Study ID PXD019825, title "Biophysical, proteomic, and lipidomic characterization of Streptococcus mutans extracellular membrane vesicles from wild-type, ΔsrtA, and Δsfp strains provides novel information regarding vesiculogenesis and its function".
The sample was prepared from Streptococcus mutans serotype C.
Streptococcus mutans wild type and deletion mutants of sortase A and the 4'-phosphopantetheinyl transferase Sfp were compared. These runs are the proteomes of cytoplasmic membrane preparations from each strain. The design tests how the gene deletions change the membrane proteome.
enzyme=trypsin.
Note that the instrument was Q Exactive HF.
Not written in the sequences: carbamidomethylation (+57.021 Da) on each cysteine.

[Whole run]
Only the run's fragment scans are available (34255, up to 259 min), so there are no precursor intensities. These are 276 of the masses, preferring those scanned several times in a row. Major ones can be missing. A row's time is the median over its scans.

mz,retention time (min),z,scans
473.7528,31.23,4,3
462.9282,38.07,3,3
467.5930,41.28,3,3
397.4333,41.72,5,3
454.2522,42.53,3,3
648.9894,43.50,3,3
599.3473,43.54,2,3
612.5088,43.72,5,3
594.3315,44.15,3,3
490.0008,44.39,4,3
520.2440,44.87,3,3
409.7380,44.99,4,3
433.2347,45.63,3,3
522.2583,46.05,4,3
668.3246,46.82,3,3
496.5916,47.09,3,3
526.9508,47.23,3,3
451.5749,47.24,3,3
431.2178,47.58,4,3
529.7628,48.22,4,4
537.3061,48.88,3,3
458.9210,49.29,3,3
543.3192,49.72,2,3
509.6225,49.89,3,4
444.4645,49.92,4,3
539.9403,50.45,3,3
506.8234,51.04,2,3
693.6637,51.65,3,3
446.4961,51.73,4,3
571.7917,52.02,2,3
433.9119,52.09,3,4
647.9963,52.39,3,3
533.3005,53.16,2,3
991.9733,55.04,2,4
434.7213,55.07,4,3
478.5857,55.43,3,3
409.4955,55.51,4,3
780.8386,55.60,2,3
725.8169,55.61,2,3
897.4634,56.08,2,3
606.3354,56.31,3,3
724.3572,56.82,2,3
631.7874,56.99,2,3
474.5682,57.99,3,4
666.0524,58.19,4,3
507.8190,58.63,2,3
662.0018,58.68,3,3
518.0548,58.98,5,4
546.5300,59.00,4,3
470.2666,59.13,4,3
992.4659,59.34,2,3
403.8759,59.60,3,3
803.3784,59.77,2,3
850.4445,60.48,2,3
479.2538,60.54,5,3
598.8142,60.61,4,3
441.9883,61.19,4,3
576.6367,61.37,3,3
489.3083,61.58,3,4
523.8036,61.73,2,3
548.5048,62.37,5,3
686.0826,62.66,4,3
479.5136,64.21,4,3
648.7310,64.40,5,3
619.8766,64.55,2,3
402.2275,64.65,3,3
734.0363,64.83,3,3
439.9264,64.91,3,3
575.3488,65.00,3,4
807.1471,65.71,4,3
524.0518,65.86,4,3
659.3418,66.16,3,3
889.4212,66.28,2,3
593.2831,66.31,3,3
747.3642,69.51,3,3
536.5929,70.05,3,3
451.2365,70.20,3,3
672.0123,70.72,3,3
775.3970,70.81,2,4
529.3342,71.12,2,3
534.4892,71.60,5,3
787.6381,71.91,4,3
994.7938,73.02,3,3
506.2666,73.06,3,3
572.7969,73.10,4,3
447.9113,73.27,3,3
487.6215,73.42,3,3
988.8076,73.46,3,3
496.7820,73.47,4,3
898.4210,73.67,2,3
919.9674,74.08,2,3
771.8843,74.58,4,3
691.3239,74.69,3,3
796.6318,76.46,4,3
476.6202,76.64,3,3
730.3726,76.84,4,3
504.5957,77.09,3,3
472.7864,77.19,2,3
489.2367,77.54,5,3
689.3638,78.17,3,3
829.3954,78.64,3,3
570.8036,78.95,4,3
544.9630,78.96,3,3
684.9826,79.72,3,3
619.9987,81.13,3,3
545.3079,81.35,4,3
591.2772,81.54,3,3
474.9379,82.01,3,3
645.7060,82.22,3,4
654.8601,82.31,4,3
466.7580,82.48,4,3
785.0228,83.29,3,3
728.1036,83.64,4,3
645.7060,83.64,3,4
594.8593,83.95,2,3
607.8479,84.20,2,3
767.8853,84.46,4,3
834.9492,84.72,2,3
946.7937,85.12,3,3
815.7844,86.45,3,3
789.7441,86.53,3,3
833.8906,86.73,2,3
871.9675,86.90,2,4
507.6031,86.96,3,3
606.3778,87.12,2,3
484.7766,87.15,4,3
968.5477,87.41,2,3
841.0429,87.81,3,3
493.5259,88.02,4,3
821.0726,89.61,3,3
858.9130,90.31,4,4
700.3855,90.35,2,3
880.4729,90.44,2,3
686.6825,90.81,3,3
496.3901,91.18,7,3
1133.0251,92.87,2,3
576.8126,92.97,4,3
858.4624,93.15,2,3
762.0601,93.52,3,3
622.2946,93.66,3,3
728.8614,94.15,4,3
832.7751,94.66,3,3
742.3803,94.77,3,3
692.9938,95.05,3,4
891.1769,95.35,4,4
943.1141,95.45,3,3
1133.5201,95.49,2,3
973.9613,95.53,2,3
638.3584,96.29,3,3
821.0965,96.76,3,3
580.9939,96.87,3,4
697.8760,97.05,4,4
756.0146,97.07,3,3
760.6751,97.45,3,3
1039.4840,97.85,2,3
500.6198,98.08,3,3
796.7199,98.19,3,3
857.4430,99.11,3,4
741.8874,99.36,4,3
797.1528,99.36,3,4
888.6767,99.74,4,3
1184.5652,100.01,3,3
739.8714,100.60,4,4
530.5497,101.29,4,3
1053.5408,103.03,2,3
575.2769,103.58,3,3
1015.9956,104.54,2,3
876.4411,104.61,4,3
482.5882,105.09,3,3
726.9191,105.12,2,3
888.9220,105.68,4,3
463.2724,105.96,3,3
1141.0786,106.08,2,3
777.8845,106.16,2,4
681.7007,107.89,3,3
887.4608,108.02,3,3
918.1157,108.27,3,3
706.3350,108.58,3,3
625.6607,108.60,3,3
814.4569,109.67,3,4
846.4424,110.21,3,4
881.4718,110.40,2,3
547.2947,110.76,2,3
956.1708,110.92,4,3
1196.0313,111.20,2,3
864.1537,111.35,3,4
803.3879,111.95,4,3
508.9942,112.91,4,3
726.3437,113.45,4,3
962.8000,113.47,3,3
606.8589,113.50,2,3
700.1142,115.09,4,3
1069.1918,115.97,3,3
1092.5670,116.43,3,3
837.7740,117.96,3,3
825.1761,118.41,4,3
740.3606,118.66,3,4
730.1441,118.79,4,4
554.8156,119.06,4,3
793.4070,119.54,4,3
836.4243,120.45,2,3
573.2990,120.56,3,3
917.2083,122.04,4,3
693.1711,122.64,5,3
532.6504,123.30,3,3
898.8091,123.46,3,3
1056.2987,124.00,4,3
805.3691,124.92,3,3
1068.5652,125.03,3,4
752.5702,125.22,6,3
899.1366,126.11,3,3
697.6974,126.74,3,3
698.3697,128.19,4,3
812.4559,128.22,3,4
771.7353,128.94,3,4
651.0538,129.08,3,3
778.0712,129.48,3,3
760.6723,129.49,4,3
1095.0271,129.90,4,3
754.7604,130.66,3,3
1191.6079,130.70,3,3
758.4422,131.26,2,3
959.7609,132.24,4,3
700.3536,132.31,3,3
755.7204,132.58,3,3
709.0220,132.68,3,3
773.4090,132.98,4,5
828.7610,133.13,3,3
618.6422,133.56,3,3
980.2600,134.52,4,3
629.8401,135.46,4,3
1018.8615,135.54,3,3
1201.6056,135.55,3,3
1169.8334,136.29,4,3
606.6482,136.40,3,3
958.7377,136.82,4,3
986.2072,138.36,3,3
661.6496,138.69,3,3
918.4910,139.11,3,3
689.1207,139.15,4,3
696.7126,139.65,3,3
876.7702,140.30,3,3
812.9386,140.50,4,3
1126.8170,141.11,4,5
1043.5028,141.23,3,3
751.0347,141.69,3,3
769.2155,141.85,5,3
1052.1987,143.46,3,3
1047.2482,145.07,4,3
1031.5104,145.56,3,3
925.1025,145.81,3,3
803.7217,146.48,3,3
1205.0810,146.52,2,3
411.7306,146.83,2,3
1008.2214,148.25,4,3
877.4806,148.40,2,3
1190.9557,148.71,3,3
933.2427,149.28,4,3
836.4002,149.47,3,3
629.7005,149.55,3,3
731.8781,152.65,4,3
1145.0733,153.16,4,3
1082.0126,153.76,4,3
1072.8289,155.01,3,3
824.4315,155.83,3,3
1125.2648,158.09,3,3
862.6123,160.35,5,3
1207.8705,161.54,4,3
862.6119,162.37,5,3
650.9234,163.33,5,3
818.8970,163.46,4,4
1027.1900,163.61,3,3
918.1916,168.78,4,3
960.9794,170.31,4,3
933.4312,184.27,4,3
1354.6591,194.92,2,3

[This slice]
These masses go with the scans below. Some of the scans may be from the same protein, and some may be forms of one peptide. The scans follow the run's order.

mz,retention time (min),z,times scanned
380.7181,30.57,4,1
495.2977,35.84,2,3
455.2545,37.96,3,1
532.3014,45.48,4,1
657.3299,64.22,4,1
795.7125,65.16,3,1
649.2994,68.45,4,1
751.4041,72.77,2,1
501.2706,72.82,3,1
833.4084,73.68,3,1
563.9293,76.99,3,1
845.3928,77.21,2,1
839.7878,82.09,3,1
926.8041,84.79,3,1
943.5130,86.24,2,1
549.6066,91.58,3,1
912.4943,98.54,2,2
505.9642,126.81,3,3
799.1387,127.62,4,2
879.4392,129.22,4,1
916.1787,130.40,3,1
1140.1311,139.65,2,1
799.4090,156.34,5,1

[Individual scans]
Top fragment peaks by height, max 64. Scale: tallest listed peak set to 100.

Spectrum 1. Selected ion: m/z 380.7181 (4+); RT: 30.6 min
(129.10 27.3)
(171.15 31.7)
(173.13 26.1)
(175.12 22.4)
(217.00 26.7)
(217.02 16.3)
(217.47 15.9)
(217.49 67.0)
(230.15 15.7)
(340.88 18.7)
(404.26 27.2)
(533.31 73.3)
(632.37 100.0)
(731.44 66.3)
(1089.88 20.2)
Candidates, best first: {"MDKTITVVVETKR": "highly likely, 90%"}
Protein: Small ribosomal subunit protein uS17 (rpsQ, Q8DS22)
Identified fragments: y1 (175.12), y3 (404.26), y4 (533.31), y5 (632.37), y6 (731.44)

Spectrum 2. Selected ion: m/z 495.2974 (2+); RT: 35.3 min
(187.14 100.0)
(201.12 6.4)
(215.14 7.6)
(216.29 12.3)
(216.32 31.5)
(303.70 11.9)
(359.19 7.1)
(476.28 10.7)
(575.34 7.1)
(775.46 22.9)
Candidates, best first: {"TITVVVETK": "highly likely, 90%"}
Protein: Small ribosomal subunit protein uS17 (rpsQ, Q8DS22)
Identified fragments: y4 (476.28), y5 (575.34), y7 (775.46), b2 (215.14), y3-H2O (359.19), a2 (187.14), TV internal (201.12)

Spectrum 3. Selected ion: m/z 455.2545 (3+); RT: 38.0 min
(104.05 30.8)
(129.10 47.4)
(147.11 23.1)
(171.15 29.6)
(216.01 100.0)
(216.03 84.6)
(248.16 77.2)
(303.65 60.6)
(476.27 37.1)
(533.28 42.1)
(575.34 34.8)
Against scan 1, the neutral mass is about 156.10 Da lighter. Moved by the same mass: scan 1's y3 to 248.16 (y2 here), y5 to 476.27 (y4 here), y6 to 575.34 (y5 here).
Candidates, best first: {"MDKTITVVVETK": "highly likely, 90%"}
Protein: Small ribosomal subunit protein uS17 (rpsQ, Q8DS22)
Identified fragments: y1 (147.11), y2 (248.16), y4 (476.27), y5 (575.34), y1-H2O (129.10), M immonium (104.05)

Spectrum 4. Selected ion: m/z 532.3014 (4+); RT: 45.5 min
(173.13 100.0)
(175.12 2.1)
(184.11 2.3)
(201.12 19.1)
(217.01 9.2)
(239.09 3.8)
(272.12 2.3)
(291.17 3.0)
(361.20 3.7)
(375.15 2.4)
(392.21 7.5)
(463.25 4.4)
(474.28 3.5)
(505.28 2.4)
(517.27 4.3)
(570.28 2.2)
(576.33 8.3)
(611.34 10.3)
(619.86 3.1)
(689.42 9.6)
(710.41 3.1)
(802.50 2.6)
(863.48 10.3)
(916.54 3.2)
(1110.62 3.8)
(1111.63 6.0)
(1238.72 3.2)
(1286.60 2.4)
Candidates, best first: {"TVTVGSETIKGHNIILATGSK": "almost certain, 99%"}
Protein: Dihydrolipoyl dehydrogenase (adhD, Q8DWD4)
Identified fragments: y3 (291.17), y4 (392.21), y5 (463.25), y6 (576.33), y7 (689.42), y8 (802.50), y9 (916.54), y11 (1110.62), y12 (1238.72), y12^2+ (619.86), y17^2+ (863.48), b2 (201.12), y12-NH3^2+ (611.34), a2 (173.13), GSET internal (375.15)

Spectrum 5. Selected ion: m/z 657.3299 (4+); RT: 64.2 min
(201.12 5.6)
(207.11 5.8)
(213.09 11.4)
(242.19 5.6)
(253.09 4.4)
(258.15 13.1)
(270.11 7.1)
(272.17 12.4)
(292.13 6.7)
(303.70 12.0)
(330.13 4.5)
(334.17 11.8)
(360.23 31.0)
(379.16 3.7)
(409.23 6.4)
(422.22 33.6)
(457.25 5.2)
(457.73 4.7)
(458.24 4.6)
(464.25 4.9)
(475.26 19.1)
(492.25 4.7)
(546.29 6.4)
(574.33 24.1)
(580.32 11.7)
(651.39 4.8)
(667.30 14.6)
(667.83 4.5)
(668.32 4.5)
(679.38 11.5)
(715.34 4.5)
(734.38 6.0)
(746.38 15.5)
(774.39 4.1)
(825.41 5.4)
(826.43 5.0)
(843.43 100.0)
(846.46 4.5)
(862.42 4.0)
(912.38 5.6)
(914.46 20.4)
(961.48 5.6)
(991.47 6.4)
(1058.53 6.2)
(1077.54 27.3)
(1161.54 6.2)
Candidates, best first: {"IKVDDYQETSISGIYAPGDVN(deam)GRK": "almost certain, 98%"}
Protein: Dihydrolipoyl dehydrogenase (adhD, Q8DWD4)
Identified fragments: y3 (360.23), y4 (475.26), y5 (574.33), y7 (746.38), y8 (843.43), y8^2+ (422.22), y9 (914.46), y9^2+ (457.73), y10 (1077.54), y13^2+ (667.83), b2 (242.19), b6 (734.38), b7 (862.42), b8 (991.47), y4-H2O (457.25), y4-NH3 (458.24), y8-H2O (825.41), b10-H2O (1161.54), SI internal (201.12), ISG internal (258.15), PGD internal (270.11), VDD internal (330.13), GIY internal (334.17)

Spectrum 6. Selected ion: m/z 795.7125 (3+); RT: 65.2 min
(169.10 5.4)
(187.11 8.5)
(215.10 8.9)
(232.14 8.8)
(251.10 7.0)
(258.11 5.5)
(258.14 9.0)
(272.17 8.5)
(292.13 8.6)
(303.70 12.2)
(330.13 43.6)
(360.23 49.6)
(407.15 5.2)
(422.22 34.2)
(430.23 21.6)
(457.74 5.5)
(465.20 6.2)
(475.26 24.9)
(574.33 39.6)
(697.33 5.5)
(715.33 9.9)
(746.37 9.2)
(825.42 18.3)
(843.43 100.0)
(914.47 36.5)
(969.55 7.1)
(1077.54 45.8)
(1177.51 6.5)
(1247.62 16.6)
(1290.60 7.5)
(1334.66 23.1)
Relative to scan 5, this peptide measures about 241.17 Da lighter. The peaks in common include scan 5's y4, y5, y7, y8, y8^2+, y9, y9^2+ and y10.
Candidates, best first: {"VDDYQETSISGIYAPGDVN(deam)GRK": "almost certain, 99%"}
Protein: Dihydrolipoyl dehydrogenase (adhD, Q8DWD4)
Identified fragments: y3 (360.23), y4 (475.26), y5 (574.33), y7 (746.37), y8 (843.43), y8^2+ (422.22), y9 (914.47), y9^2+ (457.74), y10 (1077.54), y12 (1247.62), y13 (1334.66), b2 (215.10), b3 (330.13), y8-H2O (825.42), b11-H2O (1177.51), b12-H2O (1290.60), a2 (187.11), AP internal (169.10), QE internal (258.11), ISG internal (258.14), YQ internal (292.13), DYQ internal (407.15)

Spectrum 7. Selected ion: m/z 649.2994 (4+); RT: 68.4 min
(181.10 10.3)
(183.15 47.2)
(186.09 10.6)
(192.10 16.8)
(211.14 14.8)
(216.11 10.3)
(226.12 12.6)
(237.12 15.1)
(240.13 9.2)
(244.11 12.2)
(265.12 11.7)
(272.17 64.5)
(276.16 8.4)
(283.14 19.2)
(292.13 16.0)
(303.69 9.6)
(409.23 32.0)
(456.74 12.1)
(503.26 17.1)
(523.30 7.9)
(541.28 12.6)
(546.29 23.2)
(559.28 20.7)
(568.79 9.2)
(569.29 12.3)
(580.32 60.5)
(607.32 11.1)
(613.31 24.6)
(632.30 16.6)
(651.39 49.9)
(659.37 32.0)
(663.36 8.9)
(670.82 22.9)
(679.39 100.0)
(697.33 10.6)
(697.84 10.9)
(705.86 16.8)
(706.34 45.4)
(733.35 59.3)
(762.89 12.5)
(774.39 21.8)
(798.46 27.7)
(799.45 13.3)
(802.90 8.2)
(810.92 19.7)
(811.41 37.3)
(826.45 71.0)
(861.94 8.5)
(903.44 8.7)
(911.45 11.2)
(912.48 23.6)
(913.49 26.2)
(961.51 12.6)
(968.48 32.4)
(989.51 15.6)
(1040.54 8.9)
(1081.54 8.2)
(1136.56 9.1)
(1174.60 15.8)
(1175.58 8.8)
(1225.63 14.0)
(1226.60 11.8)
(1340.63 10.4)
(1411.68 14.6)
Candidates, best first: {"YTPAAVYTHPEVAMCGITEEQAR": "about even, 60%"}
Protein: Dihydrolipoyl dehydrogenase (adhD, Q8DWD4), if the peptide is right
Identified fragments: y4 (503.26), y5 (632.30), y6 (733.35), y8 (903.44), b2 (265.12), a2 (237.12)

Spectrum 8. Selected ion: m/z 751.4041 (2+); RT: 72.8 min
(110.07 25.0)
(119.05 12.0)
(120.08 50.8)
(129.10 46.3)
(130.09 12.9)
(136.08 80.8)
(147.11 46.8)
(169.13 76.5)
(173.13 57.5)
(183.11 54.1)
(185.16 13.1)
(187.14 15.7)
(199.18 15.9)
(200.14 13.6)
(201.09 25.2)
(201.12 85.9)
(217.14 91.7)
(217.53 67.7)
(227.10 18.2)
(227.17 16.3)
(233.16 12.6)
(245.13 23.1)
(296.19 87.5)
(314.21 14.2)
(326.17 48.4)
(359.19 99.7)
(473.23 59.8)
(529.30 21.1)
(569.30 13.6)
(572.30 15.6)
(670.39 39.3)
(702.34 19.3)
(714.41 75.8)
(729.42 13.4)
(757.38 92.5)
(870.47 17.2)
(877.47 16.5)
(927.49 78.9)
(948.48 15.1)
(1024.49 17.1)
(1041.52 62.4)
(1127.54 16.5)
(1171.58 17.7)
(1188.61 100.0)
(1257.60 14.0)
Candidates, best first: {"VTIFNGLGQVNPDK": "almost certain, 99%"}
Protein: Dihydrolipoyl dehydrogenase (adhD, Q8DWD4)
Identified fragments: y1 (147.11), y3 (359.19), y4 (473.23), y5 (572.30), y7 (757.38), y8 (870.47), y9 (927.49), y10 (1041.52), y11 (1188.61), b2 (201.12), b3 (314.21), y1-H2O (129.10), y1-NH3 (130.09), y10-NH3 (1024.49), y11-NH3 (1171.58), b2-H2O (183.11), b3-H2O (296.19), a2 (173.13), F immonium (120.08)

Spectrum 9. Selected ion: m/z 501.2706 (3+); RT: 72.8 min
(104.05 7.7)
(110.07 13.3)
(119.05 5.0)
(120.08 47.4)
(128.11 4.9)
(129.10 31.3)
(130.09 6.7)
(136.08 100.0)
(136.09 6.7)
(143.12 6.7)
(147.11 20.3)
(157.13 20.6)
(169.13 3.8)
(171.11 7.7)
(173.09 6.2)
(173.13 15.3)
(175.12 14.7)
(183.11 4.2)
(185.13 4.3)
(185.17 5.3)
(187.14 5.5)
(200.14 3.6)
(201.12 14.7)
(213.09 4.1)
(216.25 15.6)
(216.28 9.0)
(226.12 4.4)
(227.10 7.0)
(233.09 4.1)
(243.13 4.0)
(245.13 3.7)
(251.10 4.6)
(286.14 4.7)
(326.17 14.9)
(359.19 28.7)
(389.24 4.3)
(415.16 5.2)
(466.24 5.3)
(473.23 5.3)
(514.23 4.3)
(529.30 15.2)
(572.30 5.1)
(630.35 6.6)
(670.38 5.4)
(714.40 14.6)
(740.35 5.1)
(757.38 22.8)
The same neutral mass as scan 8, at another charge and at about the same time. Recurring here: that scan's b2, y1, y3, y4, y5 and y7.
Candidates, best first: {"VTIFNGLGQVNPDK": "highly likely, 90%"}
Protein: Dihydrolipoyl dehydrogenase (adhD, Q8DWD4)
Identified fragments: y1 (147.11), y3 (359.19), y4 (473.23), y5 (572.30), y7 (757.38), b2 (201.12), y1-H2O (129.10), y1-NH3 (130.09), y7-NH3 (740.35), b2-H2O (183.11), a2 (173.13), F immonium (120.08)

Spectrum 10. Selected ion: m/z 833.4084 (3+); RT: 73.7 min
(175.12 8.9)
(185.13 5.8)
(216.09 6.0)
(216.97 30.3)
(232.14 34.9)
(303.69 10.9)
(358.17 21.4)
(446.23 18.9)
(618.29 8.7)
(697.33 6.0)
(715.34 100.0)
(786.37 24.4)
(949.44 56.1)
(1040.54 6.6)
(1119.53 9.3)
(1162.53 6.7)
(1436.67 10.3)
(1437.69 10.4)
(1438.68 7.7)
Against scan 5, the neutral mass is about 128.09 Da lighter. Shifted by that mass, divided by the ion's charge: that scan's y5 to 446.23 (y4 here), y7 to 618.29 (y6 here), y8 to 715.34 (y7 here), y8^2+ to 358.17 (y7^2+ here), y9 to 786.37 (y8 here).
Candidates, best first: {"IKVDDYQETSISGIYAPGDVN(deam)GR": "highly likely, 90%"}
Protein: Dihydrolipoyl dehydrogenase (adhD, Q8DWD4)
Identified fragments: y1 (175.12), y2 (232.14), y4 (446.23), y6 (618.29), y7 (715.34), y7^2+ (358.17), y8 (786.37), y9 (949.44), y11 (1119.53), b13 (1436.67), b22^2+ (1162.53), y7-H2O (697.33)

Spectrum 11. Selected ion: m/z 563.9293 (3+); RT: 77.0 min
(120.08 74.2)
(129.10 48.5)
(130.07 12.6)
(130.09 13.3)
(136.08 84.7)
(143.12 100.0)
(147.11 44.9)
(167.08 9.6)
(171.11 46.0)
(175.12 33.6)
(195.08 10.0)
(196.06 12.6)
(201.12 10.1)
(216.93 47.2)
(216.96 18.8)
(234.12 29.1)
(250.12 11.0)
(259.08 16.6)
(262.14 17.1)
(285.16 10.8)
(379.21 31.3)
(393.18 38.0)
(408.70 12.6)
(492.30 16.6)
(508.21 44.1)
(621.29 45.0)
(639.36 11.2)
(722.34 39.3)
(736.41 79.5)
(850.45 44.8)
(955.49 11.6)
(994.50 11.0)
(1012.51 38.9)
Candidates, best first: {"GINFASTNYTIDMDK": "almost certain, 99%"}
Protein: Dihydrolipoyl dehydrogenase (adhD, Q8DWD4)
Identified fragments: y1 (147.11), y2 (262.14), y3 (393.18), y4 (508.21), y5 (621.29), y6 (722.34), b2 (171.11), b3 (285.16), y1-H2O (129.10), y1-NH3 (130.09), a2 (143.12), F immonium (120.08), Y immonium (136.08)
Likely co-fragmented peptide: EM(ox)NPFLGFR [z=2] - y1 (175.12), y3 (379.21), y4 (492.30), y5 (639.36), y6 (736.41), y7 (850.45)

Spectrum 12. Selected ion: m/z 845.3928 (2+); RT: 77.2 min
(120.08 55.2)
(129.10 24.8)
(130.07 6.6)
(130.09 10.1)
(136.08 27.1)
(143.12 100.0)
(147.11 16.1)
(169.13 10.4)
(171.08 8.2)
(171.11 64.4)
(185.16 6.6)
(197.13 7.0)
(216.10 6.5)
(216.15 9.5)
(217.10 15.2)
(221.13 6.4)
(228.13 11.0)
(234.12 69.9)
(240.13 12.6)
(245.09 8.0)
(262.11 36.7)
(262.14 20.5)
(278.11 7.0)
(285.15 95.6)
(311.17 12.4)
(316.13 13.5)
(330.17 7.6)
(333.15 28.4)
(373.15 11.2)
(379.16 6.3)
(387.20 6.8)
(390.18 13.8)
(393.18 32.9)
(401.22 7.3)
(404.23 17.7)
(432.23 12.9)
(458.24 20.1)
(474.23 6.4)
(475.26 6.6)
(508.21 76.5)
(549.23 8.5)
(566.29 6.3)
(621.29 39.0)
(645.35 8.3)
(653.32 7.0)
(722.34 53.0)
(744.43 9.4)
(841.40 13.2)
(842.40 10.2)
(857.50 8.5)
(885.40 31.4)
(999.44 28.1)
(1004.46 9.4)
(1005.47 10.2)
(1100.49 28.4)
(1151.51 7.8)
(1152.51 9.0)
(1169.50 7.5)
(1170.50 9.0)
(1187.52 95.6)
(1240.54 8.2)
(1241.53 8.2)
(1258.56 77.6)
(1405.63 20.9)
The same neutral mass as scan 11, at another charge and at about the same time. Recurring here: scan 11's b2, b3, y1, y2, y3, y4, y5 and y6.
Candidates, best first: {"GINFASTNYTIDMDK": "almost certain, 99%"}
Protein: Dihydrolipoyl dehydrogenase (adhD, Q8DWD4)
Identified fragments: y1 (147.11), y2 (262.14), y3 (393.18), y4 (508.21), y5 (621.29), y6 (722.34), y7 (885.40), y8 (999.44), y9 (1100.49), y10 (1187.52), y11 (1258.56), y12 (1405.63), b2 (171.11), b3 (285.15), b4 (432.23), y1-H2O (129.10), y1-NH3 (130.09), y10-H2O (1169.50), y10-NH3 (1170.50), y11-H2O (1240.54), y11-NH3 (1241.53), a2 (143.12), a4 (404.23), TN internal (216.10), IN internal (228.13), NY internal (278.11), NFA internal (333.15), TNY internal (379.16), F immonium (120.08), Y immonium (136.08)
Likely co-fragmented peptide: EASTGFVNDGNGMTFYSTSGYQAK [z=3] - y5 (566.29), y6 (653.32), y8 (841.40), y9 (1004.46)

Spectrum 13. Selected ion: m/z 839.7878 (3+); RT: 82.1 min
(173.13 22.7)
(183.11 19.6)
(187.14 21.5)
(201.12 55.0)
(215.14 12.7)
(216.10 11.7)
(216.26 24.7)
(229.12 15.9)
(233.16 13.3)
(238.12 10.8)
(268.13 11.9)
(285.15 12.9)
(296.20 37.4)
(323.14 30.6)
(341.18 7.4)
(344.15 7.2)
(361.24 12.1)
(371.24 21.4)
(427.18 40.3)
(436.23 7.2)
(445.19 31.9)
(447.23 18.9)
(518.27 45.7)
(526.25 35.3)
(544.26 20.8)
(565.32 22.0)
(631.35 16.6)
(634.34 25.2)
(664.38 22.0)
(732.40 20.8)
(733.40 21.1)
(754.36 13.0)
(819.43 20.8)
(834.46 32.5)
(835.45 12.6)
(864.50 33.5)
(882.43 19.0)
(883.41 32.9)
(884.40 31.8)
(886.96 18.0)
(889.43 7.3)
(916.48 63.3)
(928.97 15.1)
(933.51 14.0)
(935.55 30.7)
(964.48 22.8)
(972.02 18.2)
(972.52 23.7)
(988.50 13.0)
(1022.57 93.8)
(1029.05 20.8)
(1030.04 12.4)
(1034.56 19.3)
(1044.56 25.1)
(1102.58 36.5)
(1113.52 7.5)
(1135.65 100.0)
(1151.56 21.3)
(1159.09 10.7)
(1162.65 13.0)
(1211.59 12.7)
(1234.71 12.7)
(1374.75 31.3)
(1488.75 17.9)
Against scan 8, the neutral mass is about 1015.55 Da heavier. Shared peaks include scan 8's b2. Shifted by that mass: that scan's y1 to 1162.65 (y11 here), y3 to 1374.75 (y13 here), y4 to 1488.75 (y14 here).
Candidates, best first: {"VTIFNGLGQVNPDKTVTVGSETIK": "almost certain, 99%"}
Protein: Dihydrolipoyl dehydrogenase (adhD, Q8DWD4)
Identified fragments: y3 (361.24), y6 (634.34), y7 (733.40), y8 (834.46), y9 (933.51), y10 (1034.56), y11 (1162.65), y13 (1374.75), y14 (1488.75), y17^2+ (886.96), y19^2+ (972.02), y20^2+ (1029.05), y21^2+ (1102.58), b2 (201.12), y9-NH3 (916.48), b2-H2O (183.11), b3-H2O (296.20), a2 (173.13), NGL internal (285.15), PDK internal (341.18), y19^2+ M+1 (972.52)
Likely co-fragmented peptide: DIDTVISASIVGHPVR [z=2] - b2 (229.12), b3 (344.15), y3 (371.24), b4 (445.19), b5 (544.26), y6 (664.38), y8 (864.50), y10 (1022.57), y11 (1135.65)

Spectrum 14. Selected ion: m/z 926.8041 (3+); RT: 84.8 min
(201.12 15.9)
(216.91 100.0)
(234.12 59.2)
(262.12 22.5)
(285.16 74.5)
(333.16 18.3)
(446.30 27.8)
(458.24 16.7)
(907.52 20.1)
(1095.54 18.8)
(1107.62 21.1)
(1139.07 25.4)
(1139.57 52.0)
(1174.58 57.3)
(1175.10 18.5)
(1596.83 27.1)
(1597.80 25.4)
Candidates, best first: {"GINFASTNYTIDMDKTVAFKDTVVK": "about even, 60%"}
Protein: Dihydrolipoyl dehydrogenase (adhD, Q8DWD4), if the peptide is right
Identified fragments: y4 (446.30), y8 (907.52), y10 (1107.62), y14 (1596.83), b3 (285.16), NFA internal (333.16)

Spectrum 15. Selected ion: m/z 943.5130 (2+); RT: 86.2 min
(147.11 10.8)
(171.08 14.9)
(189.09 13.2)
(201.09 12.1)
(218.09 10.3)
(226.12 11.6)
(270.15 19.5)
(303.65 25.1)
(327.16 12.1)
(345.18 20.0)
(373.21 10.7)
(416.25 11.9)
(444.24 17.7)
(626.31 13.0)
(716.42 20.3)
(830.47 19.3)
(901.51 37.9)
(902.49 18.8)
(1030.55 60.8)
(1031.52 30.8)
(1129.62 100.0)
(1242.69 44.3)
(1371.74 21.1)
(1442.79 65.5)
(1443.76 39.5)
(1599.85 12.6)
Candidates, best first: {"TSVGVAEIVEANNQLTLK": "almost certain, 99%"}
Protein: Dihydrolipoyl dehydrogenase (adhD, Q8DWD4)
Identified fragments: y1 (147.11), y6 (716.42), y7 (830.47), y8 (901.51), y9 (1030.55), y10 (1129.62), y11 (1242.69), y12 (1371.74), y13 (1442.79), b2 (189.09), b4 (345.18), b5 (444.24), b2-H2O (171.08), b3-H2O (270.15), b4-H2O (327.16), b7-H2O (626.31), AE internal (201.09)

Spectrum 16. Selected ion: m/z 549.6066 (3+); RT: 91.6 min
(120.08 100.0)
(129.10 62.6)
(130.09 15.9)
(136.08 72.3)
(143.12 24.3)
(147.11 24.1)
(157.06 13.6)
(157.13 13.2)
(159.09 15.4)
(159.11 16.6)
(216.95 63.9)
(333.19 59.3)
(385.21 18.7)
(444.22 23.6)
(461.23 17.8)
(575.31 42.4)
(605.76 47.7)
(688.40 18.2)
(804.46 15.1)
Candidates, best first: {"LGVDMQEGEIIEWK": "highly likely, 90%"}
Protein: Dihydrolipoyl dehydrogenase (adhD, Q8DWD4)
Identified fragments: y1 (147.11), y2 (333.19), y4 (575.31), y5 (688.40), b4 (385.21), y1-H2O (129.10), y1-NH3 (130.09), y3-H2O (444.22), a2 (143.12), W immonium (159.09)

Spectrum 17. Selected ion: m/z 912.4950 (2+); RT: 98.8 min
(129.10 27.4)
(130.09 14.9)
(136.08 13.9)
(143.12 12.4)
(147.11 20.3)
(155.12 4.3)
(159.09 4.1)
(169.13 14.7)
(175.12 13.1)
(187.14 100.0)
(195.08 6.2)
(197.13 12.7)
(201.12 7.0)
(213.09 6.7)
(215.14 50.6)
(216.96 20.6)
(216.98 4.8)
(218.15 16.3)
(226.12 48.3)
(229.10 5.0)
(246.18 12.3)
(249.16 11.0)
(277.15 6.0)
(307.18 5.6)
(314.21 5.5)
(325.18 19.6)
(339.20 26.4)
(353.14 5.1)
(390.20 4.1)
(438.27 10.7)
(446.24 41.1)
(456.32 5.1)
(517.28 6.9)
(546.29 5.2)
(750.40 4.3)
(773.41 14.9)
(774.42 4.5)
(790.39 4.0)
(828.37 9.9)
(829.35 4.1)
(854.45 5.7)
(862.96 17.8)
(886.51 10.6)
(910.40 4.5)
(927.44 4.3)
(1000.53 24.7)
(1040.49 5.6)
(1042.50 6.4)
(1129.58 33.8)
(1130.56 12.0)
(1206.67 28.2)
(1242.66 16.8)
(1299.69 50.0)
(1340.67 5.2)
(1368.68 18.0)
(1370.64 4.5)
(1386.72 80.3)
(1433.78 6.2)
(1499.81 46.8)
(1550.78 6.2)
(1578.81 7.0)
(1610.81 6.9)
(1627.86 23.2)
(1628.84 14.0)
Candidates, best first: {"VPQLSGLENLNLELER": "almost certain, 99%"}
Protein: Dihydrolipoyl dehydrogenase (adhD, Q8DWD4)
Identified fragments: y1 (175.12), y4 (546.29), y6 (773.41), y7 (886.51), y8 (1000.53), y9 (1129.58), y10 (1242.66), y11 (1299.69), y12 (1386.72), y13 (1499.81), y13^2+ (750.40), y14 (1627.86), y15^2+ (862.96), b2 (197.13), b3 (325.18), b4 (438.27), y14-NH3 (1610.81), y15-NH3^2+ (854.45), b3-H2O (307.18), a2 (169.13), PQL internal (339.20)

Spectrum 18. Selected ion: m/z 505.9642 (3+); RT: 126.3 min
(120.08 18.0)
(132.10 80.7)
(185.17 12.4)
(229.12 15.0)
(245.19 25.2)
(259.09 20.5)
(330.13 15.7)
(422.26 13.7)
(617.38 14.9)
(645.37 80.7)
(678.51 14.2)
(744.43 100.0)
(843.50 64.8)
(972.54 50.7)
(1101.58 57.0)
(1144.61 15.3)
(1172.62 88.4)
Candidates, best first: {"FRLVEVVEEAVII": "almost certain, 99%"}
Protein: Small ribosomal subunit protein uS17 (rpsQ, Q8DS22)
Identified fragments: y1 (132.10), y2 (245.19), b5 (645.37), b6 (744.43), b7 (843.50), b7^2+ (422.26), b8 (972.54), b9 (1101.58), b10 (1172.62), a5 (617.38), VE internal (229.12), EE internal (259.09), F immonium (120.08)

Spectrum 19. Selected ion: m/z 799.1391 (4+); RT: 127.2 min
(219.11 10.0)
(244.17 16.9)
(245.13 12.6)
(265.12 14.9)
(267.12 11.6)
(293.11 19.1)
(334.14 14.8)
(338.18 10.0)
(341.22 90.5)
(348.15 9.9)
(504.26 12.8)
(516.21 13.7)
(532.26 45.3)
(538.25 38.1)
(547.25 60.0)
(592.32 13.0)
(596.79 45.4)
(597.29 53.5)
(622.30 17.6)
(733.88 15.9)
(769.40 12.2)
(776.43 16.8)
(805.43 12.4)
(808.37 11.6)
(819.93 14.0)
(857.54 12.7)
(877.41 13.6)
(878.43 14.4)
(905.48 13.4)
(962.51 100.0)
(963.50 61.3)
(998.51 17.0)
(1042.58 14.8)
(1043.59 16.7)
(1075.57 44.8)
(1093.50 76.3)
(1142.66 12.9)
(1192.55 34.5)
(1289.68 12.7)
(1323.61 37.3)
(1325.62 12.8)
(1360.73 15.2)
Candidates, best first: {"SIHGHPTFSEVMYEAFADVLGEAIHNPPK": "almost certain, 99%"}
Protein: Dihydrolipoyl dehydrogenase (adhD, Q8DWD4)
Identified fragments: y2 (244.17), y3 (341.22), y5 (592.32), y7 (776.43), y8 (905.48), y9 (962.51), y12 (1289.68), y13 (1360.73), b3 (338.18), b5 (532.26), b10 (1093.50), b10^2+ (547.25), b11 (1192.55), b11^2+ (596.79), b12 (1323.61), b14^2+ (808.37), b10-H2O^2+ (538.25), a5 (504.26), AF internal (219.11), YE-CO internal (265.12), YE internal (293.11), FAD internal (334.14), EAF internal (348.15), b11^2+ M+1 (597.29)

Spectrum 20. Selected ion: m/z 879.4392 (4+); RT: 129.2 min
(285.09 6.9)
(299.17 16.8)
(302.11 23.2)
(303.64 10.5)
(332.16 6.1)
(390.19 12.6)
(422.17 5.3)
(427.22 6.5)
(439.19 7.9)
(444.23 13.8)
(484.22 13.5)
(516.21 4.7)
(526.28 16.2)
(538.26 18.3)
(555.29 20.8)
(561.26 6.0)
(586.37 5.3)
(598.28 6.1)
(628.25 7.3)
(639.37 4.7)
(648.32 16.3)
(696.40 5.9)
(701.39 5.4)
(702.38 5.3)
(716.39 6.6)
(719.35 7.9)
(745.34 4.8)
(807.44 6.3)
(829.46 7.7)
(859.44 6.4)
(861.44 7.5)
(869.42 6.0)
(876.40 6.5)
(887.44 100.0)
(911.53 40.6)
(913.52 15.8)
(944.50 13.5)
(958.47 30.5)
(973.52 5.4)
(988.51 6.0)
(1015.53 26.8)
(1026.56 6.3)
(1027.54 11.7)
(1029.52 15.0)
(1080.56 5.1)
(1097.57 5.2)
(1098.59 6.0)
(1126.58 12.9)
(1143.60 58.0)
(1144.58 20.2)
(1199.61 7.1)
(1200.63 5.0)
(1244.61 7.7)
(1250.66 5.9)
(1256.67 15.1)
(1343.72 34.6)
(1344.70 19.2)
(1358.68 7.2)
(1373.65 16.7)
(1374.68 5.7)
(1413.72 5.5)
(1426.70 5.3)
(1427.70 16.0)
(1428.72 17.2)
Candidates, best first: {"GNGQVVPVTEVIGYIGSAGETIETNAAPAASADDLK": "highly likely, 90%"}
Protein: Dihydrolipoyl dehydrogenase (adhD, Q8DWD4)
Identified fragments: y6 (648.32), y7 (719.35), y9 (887.44), y9^2+ (444.23), y10 (958.47), y11 (1029.52), y13 (1244.61), y14 (1373.65), b6 (555.29), b11 (1080.56), b13 (1250.66), b14 (1413.72), y9-H2O (869.42), b5-NH3 (439.19), b6-NH3 (538.26), PVTE internal (427.22), PVTEVI internal (639.37)

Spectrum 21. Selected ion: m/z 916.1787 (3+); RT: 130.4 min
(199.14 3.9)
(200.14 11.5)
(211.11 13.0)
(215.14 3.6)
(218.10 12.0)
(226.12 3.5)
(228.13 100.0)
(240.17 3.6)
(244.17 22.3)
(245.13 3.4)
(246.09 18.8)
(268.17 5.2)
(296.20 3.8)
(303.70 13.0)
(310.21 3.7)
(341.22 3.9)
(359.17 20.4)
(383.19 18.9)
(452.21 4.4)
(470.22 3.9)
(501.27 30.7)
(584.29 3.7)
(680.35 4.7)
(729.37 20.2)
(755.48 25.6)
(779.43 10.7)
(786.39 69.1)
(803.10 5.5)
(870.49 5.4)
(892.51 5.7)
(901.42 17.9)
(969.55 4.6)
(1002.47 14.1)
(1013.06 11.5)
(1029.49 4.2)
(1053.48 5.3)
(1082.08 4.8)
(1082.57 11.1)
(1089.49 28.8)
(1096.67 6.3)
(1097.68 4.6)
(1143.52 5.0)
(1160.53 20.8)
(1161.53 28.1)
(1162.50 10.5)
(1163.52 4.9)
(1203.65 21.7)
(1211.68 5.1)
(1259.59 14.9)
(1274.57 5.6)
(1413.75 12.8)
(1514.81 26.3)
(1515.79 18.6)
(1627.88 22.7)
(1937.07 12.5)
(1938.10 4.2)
Candidates, best first: {"INIPGIDSPLVLTSDDILDLREIPK": "highly likely, 90%"}
Protein: Dihydrolipoyl dehydrogenase (adhD, Q8DWD4)
Identified fragments: y2 (244.17), y6 (755.48), y7 (870.49), y9 (1096.67), y10 (1211.68), y12 (1413.75), y13 (1514.81), y14 (1627.88), y17 (1937.07), y22^2+ (1203.65), b2 (228.13), b3 (341.22), b2-NH3 (211.11), a2 (200.14), IPG internal (268.17), PLV internal (310.21), PGID internal (383.19), PGIDS internal (470.22)
Likely co-fragmented peptide: NMITGAAQMDGAILVVASTDGPMPQTR [z=3] - b2 (246.09), b3 (359.17), y4 (501.27), y6 (729.37), y7 (786.39), y8 (901.42), y9 (1002.47), y10 (1089.49), y11 (1160.53)

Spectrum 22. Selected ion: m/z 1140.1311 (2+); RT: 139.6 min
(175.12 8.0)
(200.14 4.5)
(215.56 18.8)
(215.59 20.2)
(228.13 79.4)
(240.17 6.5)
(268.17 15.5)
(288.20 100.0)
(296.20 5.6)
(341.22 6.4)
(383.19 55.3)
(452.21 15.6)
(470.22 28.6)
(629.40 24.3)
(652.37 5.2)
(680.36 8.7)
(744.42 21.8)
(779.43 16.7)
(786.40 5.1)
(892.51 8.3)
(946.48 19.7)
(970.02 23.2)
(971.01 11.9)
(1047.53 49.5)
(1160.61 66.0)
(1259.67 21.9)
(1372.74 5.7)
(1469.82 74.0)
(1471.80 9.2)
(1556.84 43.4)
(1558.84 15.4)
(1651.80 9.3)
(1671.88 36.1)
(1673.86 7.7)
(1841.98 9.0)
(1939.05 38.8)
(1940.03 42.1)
Against scan 21, the neutral mass is about 467.27 Da lighter. Recurring here: that scan's b2 and b3. Shifted by that mass: scan 21's y6 to 288.20 (y2 here), y9 to 629.40 (y5 here), y10 to 744.42 (y6 here), y12 to 946.48 (y8 here), y13 to 1047.53 (y9 here).
Candidates, best first: {"INIPGIDSPLVLTSDDILDLR": "almost certain, 99%"}
Protein: Dihydrolipoyl dehydrogenase (adhD, Q8DWD4)
Identified fragments: y1 (175.12), y2 (288.20), y5 (629.40), y6 (744.42), y8 (946.48), y9 (1047.53), y10 (1160.61), y11 (1259.67), y13 (1469.82), y14 (1556.84), y15 (1671.88), y17 (1841.98), y18 (1939.05), y18^2+ (970.02), b2 (228.13), b3 (341.22), a2 (200.14), IPG internal (268.17), PGID internal (383.19), PGIDS internal (470.22)

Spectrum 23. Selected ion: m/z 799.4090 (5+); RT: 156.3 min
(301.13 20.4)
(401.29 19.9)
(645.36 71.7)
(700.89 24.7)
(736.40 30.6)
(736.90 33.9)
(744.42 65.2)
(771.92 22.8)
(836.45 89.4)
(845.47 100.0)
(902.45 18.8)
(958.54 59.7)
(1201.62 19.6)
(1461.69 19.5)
Candidates, best first: {"YHEILGVHIIGPAAAEMINEASTIMENELTVDELLR isolated at M+1": "more likely than not, 80%", "YHEILGVHIIGPAAAEMIN(deam)EASTIMENELTVDELLR": "less likely, 5%"}
Protein: Dihydrolipoyl dehydrogenase (adhD, Q8DWD4)
Identified fragments (first sequence): y3 (401.29), y5 (645.36), y6 (744.42), y7 (845.47), y8 (958.54), y10 (1201.62), b2 (301.13), b13^2+ (700.89), b14^2+ (736.40), b15^2+ (771.92), b16^2+ (836.45), b14^2+ M+1 (736.90)

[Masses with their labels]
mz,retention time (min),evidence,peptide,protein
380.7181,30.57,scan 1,MDKTITVVVETKR,rpsQ
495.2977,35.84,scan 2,TITVVVETK,rpsQ
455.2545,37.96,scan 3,MDKTITVVVETK,rpsQ
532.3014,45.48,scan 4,TVTVGSETIKGHNIILATGSK,adhD
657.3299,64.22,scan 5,IKVDDYQETSISGIYAPGDVN(deam)GRK,adhD
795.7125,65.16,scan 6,VDDYQETSISGIYAPGDVN(deam)GRK,adhD
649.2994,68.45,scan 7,YTPAAVYTHPEVAMCGITEEQAR (uncertain),"adhD, if the peptide is right"
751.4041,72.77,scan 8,VTIFNGLGQVNPDK,adhD
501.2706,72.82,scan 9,VTIFNGLGQVNPDK,adhD
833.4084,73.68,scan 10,IKVDDYQETSISGIYAPGDVN(deam)GR,adhD
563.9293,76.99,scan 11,GINFASTNYTIDMDK,adhD
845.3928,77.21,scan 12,GINFASTNYTIDMDK,adhD
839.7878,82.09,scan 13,VTIFNGLGQVNPDKTVTVGSETIK,adhD
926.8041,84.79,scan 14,GINFASTNYTIDMDKTVAFKDTVVK (uncertain),"adhD, if the peptide is right"
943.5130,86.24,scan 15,TSVGVAEIVEANNQLTLK,adhD
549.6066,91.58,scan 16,LGVDMQEGEIIEWK,adhD
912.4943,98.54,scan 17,VPQLSGLENLNLELER,adhD
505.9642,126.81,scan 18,FRLVEVVEEAVII,rpsQ
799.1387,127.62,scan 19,SIHGHPTFSEVMYEAFADVLGEAIHNPPK,adhD
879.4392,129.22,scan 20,GNGQVVPVTEVIGYIGSAGETIETNAAPAASADDLK,adhD
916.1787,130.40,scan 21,INIPGIDSPLVLTSDDILDLREIPK,adhD
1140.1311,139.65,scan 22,INIPGIDSPLVLTSDDILDLR,adhD
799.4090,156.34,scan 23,YHEILGVHIIGPAAAEMINEASTIMENELTVDELLR isolated at M+1 (uncertain),adhD

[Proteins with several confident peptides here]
- Scans 1, 2, 3 and 18: 4 peptides of Small ribosomal subunit protein uS17 (rpsQ, Q8DS22). These scans cover residues 18-30 and 74-86 of its 86 residues.
- Scans 4, 5, 6, 8, 9, 10, 11, 12, 13, 15, 16, 17, 19, 20, 21, 22 and 23: 15 peptides of Dihydrolipoyl dehydrogenase (adhD, Q8DWD4). These scans cover residues 10-23, 62-97, 190-204, 229-263, 267-291, 350-367, 386-401, 404-427 and 515-579 of its 581 residues. Scans 7 and 14 may belong here too.